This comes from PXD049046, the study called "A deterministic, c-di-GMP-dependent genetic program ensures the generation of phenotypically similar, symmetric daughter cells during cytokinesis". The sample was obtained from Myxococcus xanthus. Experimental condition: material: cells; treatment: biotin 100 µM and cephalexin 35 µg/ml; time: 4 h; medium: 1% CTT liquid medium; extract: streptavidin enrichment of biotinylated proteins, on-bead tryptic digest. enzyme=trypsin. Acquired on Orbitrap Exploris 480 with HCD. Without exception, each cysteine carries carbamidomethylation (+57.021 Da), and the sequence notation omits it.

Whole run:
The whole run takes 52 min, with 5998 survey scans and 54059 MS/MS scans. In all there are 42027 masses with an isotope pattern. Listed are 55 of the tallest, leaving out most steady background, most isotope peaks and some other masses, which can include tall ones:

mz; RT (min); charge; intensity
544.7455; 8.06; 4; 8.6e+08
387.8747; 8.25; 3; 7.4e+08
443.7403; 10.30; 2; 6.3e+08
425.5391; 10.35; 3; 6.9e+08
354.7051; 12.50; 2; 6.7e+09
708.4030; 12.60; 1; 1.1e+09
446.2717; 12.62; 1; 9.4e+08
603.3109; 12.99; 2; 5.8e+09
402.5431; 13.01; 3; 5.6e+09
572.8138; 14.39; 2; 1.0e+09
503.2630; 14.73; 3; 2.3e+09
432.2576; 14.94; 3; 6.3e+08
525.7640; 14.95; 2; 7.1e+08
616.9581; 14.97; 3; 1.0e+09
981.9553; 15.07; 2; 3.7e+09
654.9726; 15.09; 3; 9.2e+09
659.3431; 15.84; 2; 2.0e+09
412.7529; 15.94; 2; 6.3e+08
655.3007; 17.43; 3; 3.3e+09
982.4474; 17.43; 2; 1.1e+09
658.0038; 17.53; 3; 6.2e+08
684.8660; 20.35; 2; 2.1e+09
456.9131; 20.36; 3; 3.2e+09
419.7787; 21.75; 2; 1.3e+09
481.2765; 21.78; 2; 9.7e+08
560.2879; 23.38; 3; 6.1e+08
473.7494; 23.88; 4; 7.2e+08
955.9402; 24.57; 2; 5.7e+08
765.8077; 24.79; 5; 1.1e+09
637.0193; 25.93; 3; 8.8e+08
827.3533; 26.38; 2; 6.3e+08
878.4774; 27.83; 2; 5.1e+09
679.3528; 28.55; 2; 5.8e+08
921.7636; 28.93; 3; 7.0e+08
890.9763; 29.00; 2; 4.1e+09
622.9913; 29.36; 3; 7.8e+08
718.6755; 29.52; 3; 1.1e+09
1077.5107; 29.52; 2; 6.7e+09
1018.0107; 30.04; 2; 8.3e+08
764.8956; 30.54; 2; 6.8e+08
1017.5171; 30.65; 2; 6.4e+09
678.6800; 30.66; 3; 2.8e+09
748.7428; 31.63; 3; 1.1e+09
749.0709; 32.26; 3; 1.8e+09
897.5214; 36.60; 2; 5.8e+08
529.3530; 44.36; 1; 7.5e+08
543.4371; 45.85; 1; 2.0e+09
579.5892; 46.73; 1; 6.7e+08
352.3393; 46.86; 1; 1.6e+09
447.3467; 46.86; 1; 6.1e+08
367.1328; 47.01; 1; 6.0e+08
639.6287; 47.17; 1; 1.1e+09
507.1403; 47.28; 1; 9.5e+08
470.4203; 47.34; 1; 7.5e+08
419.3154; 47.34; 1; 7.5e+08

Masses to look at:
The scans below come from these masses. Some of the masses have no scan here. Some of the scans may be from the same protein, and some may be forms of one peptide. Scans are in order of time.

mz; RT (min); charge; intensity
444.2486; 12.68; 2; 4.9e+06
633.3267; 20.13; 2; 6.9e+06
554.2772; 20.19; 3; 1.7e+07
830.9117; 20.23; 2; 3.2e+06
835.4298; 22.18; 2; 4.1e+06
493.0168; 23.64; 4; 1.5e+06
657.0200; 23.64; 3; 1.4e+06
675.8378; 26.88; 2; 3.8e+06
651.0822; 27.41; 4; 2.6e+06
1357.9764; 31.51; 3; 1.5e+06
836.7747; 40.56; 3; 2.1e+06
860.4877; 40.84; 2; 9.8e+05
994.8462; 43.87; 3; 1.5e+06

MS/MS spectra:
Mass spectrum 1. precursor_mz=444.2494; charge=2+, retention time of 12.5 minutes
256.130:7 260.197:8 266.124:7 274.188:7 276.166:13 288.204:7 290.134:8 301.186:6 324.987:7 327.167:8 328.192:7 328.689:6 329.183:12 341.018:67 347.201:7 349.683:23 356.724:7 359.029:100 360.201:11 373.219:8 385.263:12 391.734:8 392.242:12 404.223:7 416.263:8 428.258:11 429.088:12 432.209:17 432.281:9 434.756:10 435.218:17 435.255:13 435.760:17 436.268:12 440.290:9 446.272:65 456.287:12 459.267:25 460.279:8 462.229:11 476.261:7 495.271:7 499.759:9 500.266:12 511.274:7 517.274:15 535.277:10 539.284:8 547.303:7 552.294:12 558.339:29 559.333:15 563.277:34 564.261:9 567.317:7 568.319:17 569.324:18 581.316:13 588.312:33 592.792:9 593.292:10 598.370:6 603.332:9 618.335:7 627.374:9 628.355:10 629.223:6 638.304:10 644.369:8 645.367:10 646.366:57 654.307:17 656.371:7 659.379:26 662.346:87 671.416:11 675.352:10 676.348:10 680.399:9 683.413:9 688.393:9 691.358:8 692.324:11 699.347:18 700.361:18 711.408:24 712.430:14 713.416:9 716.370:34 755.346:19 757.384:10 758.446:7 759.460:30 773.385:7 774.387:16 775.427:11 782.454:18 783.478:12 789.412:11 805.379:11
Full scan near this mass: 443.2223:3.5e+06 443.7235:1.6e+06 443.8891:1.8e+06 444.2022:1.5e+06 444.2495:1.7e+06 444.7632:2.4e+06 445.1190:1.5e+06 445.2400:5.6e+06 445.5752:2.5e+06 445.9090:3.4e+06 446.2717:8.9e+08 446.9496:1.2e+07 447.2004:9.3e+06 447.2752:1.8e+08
Assignment: ELSAAAGLR
Estimated confidence: 65%
Alternative assignments: anything else (35%)
From: Peptidase M56 (BHS09_33845, A0AAE6KVK2), if the peptide is right
Labelled peaks: {"y2": 288.204, "y3-17": 328.192, "y4": 416.263, "y6": 558.339, "y7": 645.367, "y8": 758.446}

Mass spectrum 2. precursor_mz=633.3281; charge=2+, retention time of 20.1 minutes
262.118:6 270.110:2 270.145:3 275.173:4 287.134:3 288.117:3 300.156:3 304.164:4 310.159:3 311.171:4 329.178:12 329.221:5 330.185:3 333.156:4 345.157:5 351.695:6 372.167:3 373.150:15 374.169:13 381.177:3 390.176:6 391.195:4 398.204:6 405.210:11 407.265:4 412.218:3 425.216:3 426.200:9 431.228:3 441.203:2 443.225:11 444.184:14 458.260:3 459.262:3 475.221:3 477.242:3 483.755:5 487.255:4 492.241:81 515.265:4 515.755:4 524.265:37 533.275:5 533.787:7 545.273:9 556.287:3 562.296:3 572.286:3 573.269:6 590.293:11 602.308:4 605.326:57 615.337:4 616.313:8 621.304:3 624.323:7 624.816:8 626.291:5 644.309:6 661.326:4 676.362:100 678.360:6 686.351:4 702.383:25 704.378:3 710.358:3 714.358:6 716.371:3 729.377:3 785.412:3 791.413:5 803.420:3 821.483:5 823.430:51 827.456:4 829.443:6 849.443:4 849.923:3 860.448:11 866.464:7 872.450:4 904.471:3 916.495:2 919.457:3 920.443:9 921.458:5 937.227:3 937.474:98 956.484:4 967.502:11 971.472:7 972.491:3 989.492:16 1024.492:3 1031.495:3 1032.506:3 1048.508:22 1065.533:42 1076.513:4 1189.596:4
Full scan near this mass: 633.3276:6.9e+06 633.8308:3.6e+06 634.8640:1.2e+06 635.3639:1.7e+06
Assignment: SLQNFAISTER
Estimated confidence: 99%
From: Fumarate hydratase class II (fumC, P95331)
Labelled peaks: {"internal NF": 262.118, "y2-17": 287.134, "y2": 304.164, "b3-18": 311.171, "b3": 329.178, "internal NFA": 333.156, "internal QNF": 390.176, "y3": 405.210, "y7(2+)": 412.218, "b4-18": 425.216, "b4-17": 426.200, "b4": 443.225, "y4": 492.241, "y9-18(2+)": 524.265, "y9(2+)": 533.275, "a5": 562.296, "b5-18": 572.286, "b5-17": 573.269, "b5": 590.293, "y5": 605.326, "p-18(2+)": 624.323, "p-17(2+)": 624.816, "b6-17": 644.309, "b6": 661.326, "y6": 676.362, "y7": 823.430, "y8-18": 919.457, "y8-17": 920.443, "y8": 937.474, "y9-17": 1048.508, "y9": 1065.533}

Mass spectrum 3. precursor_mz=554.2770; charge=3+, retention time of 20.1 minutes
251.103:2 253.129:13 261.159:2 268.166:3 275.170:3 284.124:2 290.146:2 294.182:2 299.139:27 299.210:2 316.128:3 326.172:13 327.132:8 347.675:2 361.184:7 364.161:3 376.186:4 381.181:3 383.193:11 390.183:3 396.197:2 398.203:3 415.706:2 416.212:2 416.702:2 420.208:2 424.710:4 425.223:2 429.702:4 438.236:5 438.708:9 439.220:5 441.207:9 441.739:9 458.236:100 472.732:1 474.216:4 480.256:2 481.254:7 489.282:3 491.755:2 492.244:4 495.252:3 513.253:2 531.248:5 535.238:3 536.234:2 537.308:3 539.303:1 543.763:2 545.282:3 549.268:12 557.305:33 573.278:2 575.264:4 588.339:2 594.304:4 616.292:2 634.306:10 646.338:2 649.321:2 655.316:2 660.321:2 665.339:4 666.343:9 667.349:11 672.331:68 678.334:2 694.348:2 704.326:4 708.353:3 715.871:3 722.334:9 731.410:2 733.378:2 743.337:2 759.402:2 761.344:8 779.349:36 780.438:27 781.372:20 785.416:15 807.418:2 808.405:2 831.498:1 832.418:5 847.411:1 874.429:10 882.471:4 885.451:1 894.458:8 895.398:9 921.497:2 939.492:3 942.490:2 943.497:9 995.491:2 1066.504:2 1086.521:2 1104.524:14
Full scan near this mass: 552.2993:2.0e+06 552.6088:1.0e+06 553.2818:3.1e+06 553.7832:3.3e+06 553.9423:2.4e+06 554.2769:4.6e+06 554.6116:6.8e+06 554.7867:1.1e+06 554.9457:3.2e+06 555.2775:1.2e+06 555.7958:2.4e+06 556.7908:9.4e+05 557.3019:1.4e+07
Assignment: TEKDTFGPIDVPADR
Estimated confidence: 99%
From: Fumarate hydratase class II (fumC, P95331)
Labelled peaks: {"internal GPI": 268.166, "internal PAD": 284.124, "y2": 290.146, "internal PID": 326.172, "y3": 361.184, "b7-18(2+)": 381.181, "internal GPID": 383.193, "b7(2+)": 390.183, "b8-18(2+)": 429.702, "b8(2+)": 438.708, "y4-17": 441.207, "y8(2+)": 441.739, "y4": 458.236, "b4": 474.216, "internal KDTF": 492.244, "b9(2+)": 495.252, "b10-18(2+)": 543.763, "y5": 557.305, "b5": 575.264, "y11(2+)": 594.304, "y6": 672.331, "b6-18": 704.326, "y13(2+)": 715.871, "b6": 722.334, "b7-18": 761.344, "b7": 779.349, "y7": 785.416, "y8": 882.471, "y9": 939.492, "b10-18": 1086.521, "b10": 1104.524}
Probable second peptide in the scan: YYIEVYGAK (2+, m/z 553.28): y3 275.170, b2 327.132, y4 438.236, y6 666.343, y8 942.490

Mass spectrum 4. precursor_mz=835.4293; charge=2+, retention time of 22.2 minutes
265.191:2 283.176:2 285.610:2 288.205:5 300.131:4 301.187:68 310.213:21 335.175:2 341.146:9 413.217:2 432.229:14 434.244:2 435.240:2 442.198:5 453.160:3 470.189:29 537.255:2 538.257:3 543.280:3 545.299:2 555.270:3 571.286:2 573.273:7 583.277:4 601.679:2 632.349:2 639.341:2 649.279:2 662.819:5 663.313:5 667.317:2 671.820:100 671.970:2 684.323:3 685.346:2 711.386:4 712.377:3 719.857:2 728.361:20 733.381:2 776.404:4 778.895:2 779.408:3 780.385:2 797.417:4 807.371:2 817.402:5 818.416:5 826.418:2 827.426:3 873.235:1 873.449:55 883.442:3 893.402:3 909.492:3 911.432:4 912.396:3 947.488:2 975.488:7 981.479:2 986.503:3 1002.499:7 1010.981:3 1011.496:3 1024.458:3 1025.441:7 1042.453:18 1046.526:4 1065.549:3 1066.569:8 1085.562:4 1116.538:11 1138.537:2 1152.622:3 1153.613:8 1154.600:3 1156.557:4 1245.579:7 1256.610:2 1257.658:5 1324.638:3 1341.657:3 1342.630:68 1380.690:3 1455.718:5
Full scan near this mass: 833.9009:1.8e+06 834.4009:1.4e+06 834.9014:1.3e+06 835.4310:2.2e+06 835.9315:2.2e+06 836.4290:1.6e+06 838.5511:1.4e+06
Assignment: ITIPENEPGSSIMPGK
Estimated confidence: 99%
From: Fumarate hydratase class II (fumC, P95331)
Labelled peaks: {"y3-18": 283.176, "y3": 301.187, "b3-18": 310.213, "internal PEN": 341.146, "y4": 432.229, "internal PENE": 470.189, "internal PGSSIM": 573.273, "y6": 632.349, "y13-18(2+)": 662.819, "y13-17(2+)": 663.313, "y13(2+)": 671.820, "y14-17(2+)": 719.857, "y14(2+)": 728.361, "y8": 776.404, "y15(2+)": 778.895, "b7-17": 780.385, "b7": 797.417, "p-18(2+)": 826.418, "y9": 873.449, "y10": 1002.499, "y11": 1116.538, "y12": 1245.579, "y13-18": 1324.638, "y13": 1342.630, "y14": 1455.718}

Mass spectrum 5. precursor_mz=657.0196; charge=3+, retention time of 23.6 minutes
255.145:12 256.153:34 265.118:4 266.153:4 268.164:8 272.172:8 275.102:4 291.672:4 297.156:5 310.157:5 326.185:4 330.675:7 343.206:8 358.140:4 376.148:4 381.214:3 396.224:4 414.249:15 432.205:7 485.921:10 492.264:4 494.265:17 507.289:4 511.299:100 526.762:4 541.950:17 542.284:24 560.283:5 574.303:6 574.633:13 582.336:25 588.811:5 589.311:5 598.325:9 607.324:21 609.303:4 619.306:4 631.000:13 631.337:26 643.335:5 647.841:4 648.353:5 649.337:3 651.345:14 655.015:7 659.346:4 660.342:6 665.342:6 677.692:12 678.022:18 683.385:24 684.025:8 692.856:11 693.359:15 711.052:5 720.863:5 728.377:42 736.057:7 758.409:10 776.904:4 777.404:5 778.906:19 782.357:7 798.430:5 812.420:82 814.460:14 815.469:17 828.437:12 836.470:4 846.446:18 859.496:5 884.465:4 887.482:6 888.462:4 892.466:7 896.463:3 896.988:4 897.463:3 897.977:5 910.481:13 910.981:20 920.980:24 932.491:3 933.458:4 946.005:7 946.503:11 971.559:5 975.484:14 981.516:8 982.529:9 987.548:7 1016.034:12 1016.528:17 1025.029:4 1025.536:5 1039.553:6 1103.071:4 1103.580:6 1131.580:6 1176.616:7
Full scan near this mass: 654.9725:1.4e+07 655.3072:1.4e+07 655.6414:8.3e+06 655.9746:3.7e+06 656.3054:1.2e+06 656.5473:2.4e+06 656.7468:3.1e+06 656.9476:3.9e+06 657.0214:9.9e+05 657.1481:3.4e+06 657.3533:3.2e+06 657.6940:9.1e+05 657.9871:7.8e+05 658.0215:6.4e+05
Assignment: KGQVVQLNDVLDEARER
Estimated confidence: 90%
From: Arginine--tRNA ligase (argS, Q8KRC6)
Labelled peaks: {"y4(2+)": 266.153, "b3-17": 297.156, "y5(2+)": 330.675, "b4-17": 396.224, "y8(2+)": 494.265, "p-17(3+)": 651.345, "y5": 660.342, "y11(2+)": 665.342, "y12-17(2+)": 720.863, "y13(2+)": 778.906, "y14(2+)": 828.437, "y7": 888.462, "y15(2+)": 892.466, "b16(2+)": 897.977, "y16(2+)": 920.980, "b9": 982.529}
Probable second peptide in the scan: RGQGPETTIVHHAAPAPVAASVGVEYTAPAAPR (5+, m/z 656.55): y2 272.172, y3 343.206, y4 414.249, y5 511.299, y6 582.336, y7 683.385, y8 846.446, y9 975.484, b10 1039.553, y11 1131.580, b11 1176.616

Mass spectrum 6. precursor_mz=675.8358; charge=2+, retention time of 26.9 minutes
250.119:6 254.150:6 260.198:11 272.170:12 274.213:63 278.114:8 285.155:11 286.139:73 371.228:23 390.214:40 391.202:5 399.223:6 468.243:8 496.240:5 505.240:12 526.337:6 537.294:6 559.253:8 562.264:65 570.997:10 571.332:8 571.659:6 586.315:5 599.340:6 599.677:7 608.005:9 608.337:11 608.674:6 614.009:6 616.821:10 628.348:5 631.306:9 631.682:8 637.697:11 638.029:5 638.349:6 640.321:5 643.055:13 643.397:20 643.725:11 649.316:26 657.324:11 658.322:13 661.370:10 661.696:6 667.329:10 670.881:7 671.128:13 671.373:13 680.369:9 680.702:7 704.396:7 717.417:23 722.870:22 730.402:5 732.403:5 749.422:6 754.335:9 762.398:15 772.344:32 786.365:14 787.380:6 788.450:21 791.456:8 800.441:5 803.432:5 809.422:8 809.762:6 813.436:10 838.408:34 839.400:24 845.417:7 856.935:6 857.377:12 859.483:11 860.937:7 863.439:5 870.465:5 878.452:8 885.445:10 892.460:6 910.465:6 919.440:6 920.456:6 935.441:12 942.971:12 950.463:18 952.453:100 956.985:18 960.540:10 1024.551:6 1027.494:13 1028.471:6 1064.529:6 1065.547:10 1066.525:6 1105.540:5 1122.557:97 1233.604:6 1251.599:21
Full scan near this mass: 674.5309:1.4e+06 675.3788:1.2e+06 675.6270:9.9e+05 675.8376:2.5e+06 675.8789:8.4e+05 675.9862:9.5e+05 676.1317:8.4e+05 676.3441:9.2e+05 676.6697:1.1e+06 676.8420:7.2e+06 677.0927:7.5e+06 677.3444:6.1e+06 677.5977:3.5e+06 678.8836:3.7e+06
Assignment: VEGINYLGDWGK
Estimated confidence: 99%
From: Arginine--tRNA ligase (argS, Q8KRC6)
Labelled peaks: {"internal GIN": 285.155, "b3": 286.139, "a4": 371.228, "y3": 390.214, "b4": 399.223, "b5-17": 496.240, "y4": 505.240, "y5": 562.264, "b6-18": 658.322, "p-17(2+)": 667.329, "y7": 838.408, "y8": 952.453, "y10-17": 1105.540, "y10": 1122.557, "y11": 1251.599}

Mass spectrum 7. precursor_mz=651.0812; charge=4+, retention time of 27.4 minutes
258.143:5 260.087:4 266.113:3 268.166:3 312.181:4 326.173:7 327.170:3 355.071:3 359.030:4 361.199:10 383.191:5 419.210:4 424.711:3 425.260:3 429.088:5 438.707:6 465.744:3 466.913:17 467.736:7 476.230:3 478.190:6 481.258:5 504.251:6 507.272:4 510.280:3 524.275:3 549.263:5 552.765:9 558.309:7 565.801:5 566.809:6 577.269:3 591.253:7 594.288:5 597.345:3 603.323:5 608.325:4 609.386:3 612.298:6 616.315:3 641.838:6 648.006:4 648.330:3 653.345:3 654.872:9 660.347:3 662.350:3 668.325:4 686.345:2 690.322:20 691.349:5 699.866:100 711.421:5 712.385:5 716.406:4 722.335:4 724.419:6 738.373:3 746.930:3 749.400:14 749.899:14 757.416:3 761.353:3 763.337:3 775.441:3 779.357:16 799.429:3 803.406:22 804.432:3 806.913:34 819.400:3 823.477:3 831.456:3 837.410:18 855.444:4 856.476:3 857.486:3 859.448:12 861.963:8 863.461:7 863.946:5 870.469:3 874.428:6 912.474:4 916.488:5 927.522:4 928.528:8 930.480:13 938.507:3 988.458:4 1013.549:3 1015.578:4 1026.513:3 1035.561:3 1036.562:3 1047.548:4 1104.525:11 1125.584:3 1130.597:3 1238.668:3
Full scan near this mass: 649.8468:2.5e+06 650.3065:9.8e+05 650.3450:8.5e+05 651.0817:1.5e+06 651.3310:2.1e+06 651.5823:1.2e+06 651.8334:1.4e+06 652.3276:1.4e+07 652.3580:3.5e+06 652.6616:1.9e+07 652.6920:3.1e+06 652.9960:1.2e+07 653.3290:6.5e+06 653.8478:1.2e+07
Against scan 3, the neutral mass is about 940.49 Da heavier. Shared peaks include that scan's b6, b7, b8(2+) and b10.
Assignment: TEKDTFGPIDVPADRLWGAQTQR
Estimated confidence: 90%
From: Fumarate hydratase class II (fumC, P95331)
Labelled peaks: {"internal GPI": 268.166, "internal PID": 326.173, "internal GPID": 383.191, "b8(2+)": 438.707, "y12(3+)": 466.913, "b10(2+)": 552.765, "y9(2+)": 558.309, "y5": 603.323, "y16(3+)": 608.325, "b17(3+)": 648.006, "y6": 660.347, "b13(2+)": 686.345, "y12-17(2+)": 691.349, "y12(2+)": 699.866, "b6": 722.335, "y13(2+)": 749.400, "y13(2+) iso1": 749.899, "b7-18": 761.353, "b7": 779.357, "y14(2+)": 806.913, "y15(2+)": 863.461, "b19-18(2+)": 1026.513, "b10": 1104.525}

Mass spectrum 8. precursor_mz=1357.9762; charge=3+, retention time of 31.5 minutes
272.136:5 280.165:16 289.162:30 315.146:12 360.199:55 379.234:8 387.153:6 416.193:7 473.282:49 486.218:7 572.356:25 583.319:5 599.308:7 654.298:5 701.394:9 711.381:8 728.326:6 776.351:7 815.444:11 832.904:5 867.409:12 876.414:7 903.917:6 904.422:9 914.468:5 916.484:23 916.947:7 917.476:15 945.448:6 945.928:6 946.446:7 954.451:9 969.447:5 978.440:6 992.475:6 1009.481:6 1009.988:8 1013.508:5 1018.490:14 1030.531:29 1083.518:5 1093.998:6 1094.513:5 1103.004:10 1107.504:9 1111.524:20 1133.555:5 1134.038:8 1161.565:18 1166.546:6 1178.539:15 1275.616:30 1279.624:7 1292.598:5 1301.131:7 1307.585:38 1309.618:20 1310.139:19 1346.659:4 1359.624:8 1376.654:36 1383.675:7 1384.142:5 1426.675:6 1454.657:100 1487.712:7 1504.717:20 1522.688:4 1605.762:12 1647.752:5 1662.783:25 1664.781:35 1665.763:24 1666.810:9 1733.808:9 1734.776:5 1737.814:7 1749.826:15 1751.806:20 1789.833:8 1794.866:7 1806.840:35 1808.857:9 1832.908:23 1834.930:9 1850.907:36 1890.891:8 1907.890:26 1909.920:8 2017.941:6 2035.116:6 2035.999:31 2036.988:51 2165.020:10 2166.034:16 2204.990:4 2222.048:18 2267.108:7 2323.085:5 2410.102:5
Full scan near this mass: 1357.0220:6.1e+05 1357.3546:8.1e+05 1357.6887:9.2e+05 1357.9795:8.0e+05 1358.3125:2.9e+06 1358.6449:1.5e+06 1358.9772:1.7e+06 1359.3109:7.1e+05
Assignment: AADEVLAGQHDAEFPLSVWQTGSGTQTNMNTNEVLANR
Estimated confidence: 99%
From: Fumarate hydratase class II (fumC, P95331)
Labelled peaks: {"y2-17": 272.136, "y2": 289.162, "internal WQ": 315.146, "y3": 360.199, "b4": 387.153, "internal WQT": 416.193, "y4": 473.282, "b5": 486.218, "y5": 572.356, "internal PLSVW": 583.319, "b6": 599.308, "b13(2+)": 654.298, "y6": 701.394, "internal PLSVWQ": 711.381, "b15(2+)": 776.351, "y7": 815.444, "b16(2+)": 832.904, "b17-18(2+)": 867.409, "b17(2+)": 876.414, "y17(2+)": 903.917, "y17(2+) iso1": 904.422, "y8": 916.484, "b18-18(2+)": 916.947, "y18-18(2+)": 945.448, "y18-17(2+)": 945.928, "y18(2+)": 954.451, "b10": 992.475, "y19-18(2+)": 1009.481, "b19-18(2+)": 1009.988, "y9-17": 1013.508, "y19(2+)": 1018.490, "y9": 1030.531, "y20-17(2+)": 1103.004, "b11": 1107.504, "y20(2+)": 1111.524, "b21(2+)": 1133.555, "y10": 1161.565, "b12": 1178.539, "y11": 1275.616, "y24-17(2+)": 1301.131, "b13": 1307.585, "y24(2+)": 1309.618, "y12-17": 1359.624, "y12": 1376.654, "b14": 1454.657, "y13-17": 1487.712, "y13": 1504.717, "y14": 1605.762, "b16-17": 1647.752, "y15": 1662.783, "b16": 1664.781, "b17-18": 1733.808, "b17-17": 1734.776, "y16": 1749.826, "b17": 1751.806, "y17-17": 1789.833, "y17": 1806.840, "b18-18": 1832.908, "b18": 1850.907, "y18-17": 1890.891, "y18": 1907.890, "y19-18": 2017.941, "b19": 2036.988, "b20": 2165.020, "b20 iso1": 2166.034, "y20-17": 2204.990, "y20": 2222.048, "b22": 2323.085, "b23": 2410.102}

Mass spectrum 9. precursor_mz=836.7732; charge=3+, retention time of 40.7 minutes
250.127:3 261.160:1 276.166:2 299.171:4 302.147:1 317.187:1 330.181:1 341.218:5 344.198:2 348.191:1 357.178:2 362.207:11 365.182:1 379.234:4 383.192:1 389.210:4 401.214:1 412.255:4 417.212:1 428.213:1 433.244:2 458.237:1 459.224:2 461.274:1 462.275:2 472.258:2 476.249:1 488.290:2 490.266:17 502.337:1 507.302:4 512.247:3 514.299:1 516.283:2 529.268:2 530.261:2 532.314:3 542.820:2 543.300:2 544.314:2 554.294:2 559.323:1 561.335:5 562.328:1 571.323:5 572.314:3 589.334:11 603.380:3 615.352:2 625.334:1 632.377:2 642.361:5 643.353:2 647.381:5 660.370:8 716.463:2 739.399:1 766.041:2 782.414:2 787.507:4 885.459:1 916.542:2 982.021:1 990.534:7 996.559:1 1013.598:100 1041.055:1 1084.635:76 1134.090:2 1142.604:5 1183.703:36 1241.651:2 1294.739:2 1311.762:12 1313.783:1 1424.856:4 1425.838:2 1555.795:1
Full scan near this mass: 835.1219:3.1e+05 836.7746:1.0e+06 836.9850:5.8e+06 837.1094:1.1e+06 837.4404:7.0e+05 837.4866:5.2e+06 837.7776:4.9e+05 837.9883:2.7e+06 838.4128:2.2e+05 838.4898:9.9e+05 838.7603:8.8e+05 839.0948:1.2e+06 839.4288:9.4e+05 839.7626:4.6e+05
Assignment: LQDATPLTLGQEVGGFVAQLDHAK
Estimated confidence: 90%
From: Fumarate hydratase class II (fumC, P95331)
Labelled peaks: {"b3": 357.178, "y7-17(2+)": 383.192, "b4": 428.213, "b5": 529.268, "y10(2+)": 543.300, "b7": 739.399, "y7": 782.414, "y17(2+)": 885.459, "y19-17(2+)": 982.021, "y19(2+)": 990.534, "y20(2+)": 1041.055, "y22(2+)": 1134.090, "y11": 1142.604, "y12": 1241.651, "y15": 1555.795}

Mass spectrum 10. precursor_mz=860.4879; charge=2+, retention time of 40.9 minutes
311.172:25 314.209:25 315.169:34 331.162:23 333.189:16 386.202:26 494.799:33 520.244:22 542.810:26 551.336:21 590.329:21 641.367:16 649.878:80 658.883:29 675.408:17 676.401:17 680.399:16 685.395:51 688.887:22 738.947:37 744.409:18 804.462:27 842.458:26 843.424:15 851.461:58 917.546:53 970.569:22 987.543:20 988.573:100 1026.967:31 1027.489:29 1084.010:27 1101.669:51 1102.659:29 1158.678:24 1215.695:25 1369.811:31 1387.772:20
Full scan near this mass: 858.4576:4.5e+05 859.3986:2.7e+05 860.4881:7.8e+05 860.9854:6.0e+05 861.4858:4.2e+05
Assignment: TLPHLLELALGGTAVGTG
Estimated confidence: 99%
From: Fumarate hydratase class II (fumC, P95331)
Labelled peaks: {"y4-18": 315.169, "y5-18": 386.202, "b9(2+)": 494.799, "b10(2+)": 551.336, "internal PHLLE": 590.329, "b13-18(2+)": 649.878, "b13(2+)": 658.883, "b6": 675.408, "b14-18(2+)": 685.395, "y16-18(2+)": 744.409, "b7": 804.462, "b8": 917.546, "b9-18": 970.569, "b9": 988.573, "b10": 1101.669, "b11": 1158.678, "b12": 1215.695, "b14": 1387.772}

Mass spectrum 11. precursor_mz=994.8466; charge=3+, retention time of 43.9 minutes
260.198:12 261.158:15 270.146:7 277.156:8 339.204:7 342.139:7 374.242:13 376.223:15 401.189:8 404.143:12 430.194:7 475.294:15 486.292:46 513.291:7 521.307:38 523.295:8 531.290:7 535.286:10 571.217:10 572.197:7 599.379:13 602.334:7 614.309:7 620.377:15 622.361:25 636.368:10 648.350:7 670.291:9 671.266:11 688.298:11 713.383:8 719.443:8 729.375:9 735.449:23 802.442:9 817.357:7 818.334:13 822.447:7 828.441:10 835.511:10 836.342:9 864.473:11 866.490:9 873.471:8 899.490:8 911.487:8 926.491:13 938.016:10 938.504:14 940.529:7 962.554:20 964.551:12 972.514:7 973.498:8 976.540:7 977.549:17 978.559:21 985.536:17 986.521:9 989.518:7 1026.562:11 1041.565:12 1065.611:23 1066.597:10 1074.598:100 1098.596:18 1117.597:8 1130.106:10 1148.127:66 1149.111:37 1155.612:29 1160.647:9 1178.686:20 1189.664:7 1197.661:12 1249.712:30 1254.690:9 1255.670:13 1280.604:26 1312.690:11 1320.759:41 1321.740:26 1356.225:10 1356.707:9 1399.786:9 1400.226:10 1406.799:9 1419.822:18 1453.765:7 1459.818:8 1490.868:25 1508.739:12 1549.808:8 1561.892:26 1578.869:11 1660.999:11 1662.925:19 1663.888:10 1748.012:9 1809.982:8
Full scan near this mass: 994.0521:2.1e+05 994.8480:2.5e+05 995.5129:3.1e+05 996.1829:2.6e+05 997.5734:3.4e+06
Assignment: GQSSNDVFPTAMSVAAVAAITEHVLPELK
Estimated confidence: 99%
From: Fumarate hydratase class II (fumC, P95331)
Labelled peaks: {"y2": 260.198, "internal PTA": 270.146, "b4-18": 342.139, "internal PTAM": 401.189, "internal SSND": 404.143, "y4": 486.292, "b6-18": 571.217, "b6-17": 572.197, "y5": 599.379, "b7-18": 670.291, "b7-17": 671.266, "b7": 688.298, "b8-18": 817.357, "b8-17": 818.334, "y7": 835.511, "y8": 964.551, "y9": 1065.611, "y21(2+)": 1074.598, "y22(2+)": 1148.127, "y10": 1178.686, "y23(2+)": 1197.661, "y11": 1249.712, "y12": 1320.759, "y13": 1419.822, "y14": 1490.868, "y15": 1561.892, "y16": 1660.999, "y17": 1748.012}

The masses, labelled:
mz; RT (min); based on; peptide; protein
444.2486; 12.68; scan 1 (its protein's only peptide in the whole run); ELSAAAGLR (uncertain); Peptidase M56 (A0AAE6KVK2), if the peptide is right (rests on one peptide)
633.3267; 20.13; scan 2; SLQNFAISTER; fumC
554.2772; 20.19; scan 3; TEKDTFGPIDVPADR; fumC
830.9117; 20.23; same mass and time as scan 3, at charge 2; TEKDTFGPIDVPADR; fumC
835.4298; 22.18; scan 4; ITIPENEPGSSIMPGK; fumC
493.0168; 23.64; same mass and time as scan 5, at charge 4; KGQVVQLNDVLDEARER; argS
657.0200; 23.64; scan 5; KGQVVQLNDVLDEARER; argS
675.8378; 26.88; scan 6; VEGINYLGDWGK; argS
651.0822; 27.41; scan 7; TEKDTFGPIDVPADRLWGAQTQR; fumC
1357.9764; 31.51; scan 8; AADEVLAGQHDAEFPLSVWQTGSGTQTNMNTNEVLANR; fumC
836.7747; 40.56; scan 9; LQDATPLTLGQEVGGFVAQLDHAK; fumC
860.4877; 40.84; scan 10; TLPHLLELALGGTAVGTG; fumC
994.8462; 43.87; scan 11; GQSSNDVFPTAMSVAAVAAITEHVLPELK; fumC

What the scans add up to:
- Scans 2, 3, 4, 7, 8, 9, 10 and 11: 8 peptides of Fumarate hydratase class II (fumC, P95331). These scans cover residues 8-41, 78-115, 139-167, 191-214, 220-237 and 311-326 of its 466 residues.
- Scans 5 and 6: 2 peptides of Arginine--tRNA ligase (argS, Q8KRC6). These scans cover residues 156-167 and 374-390 of its 573 residues.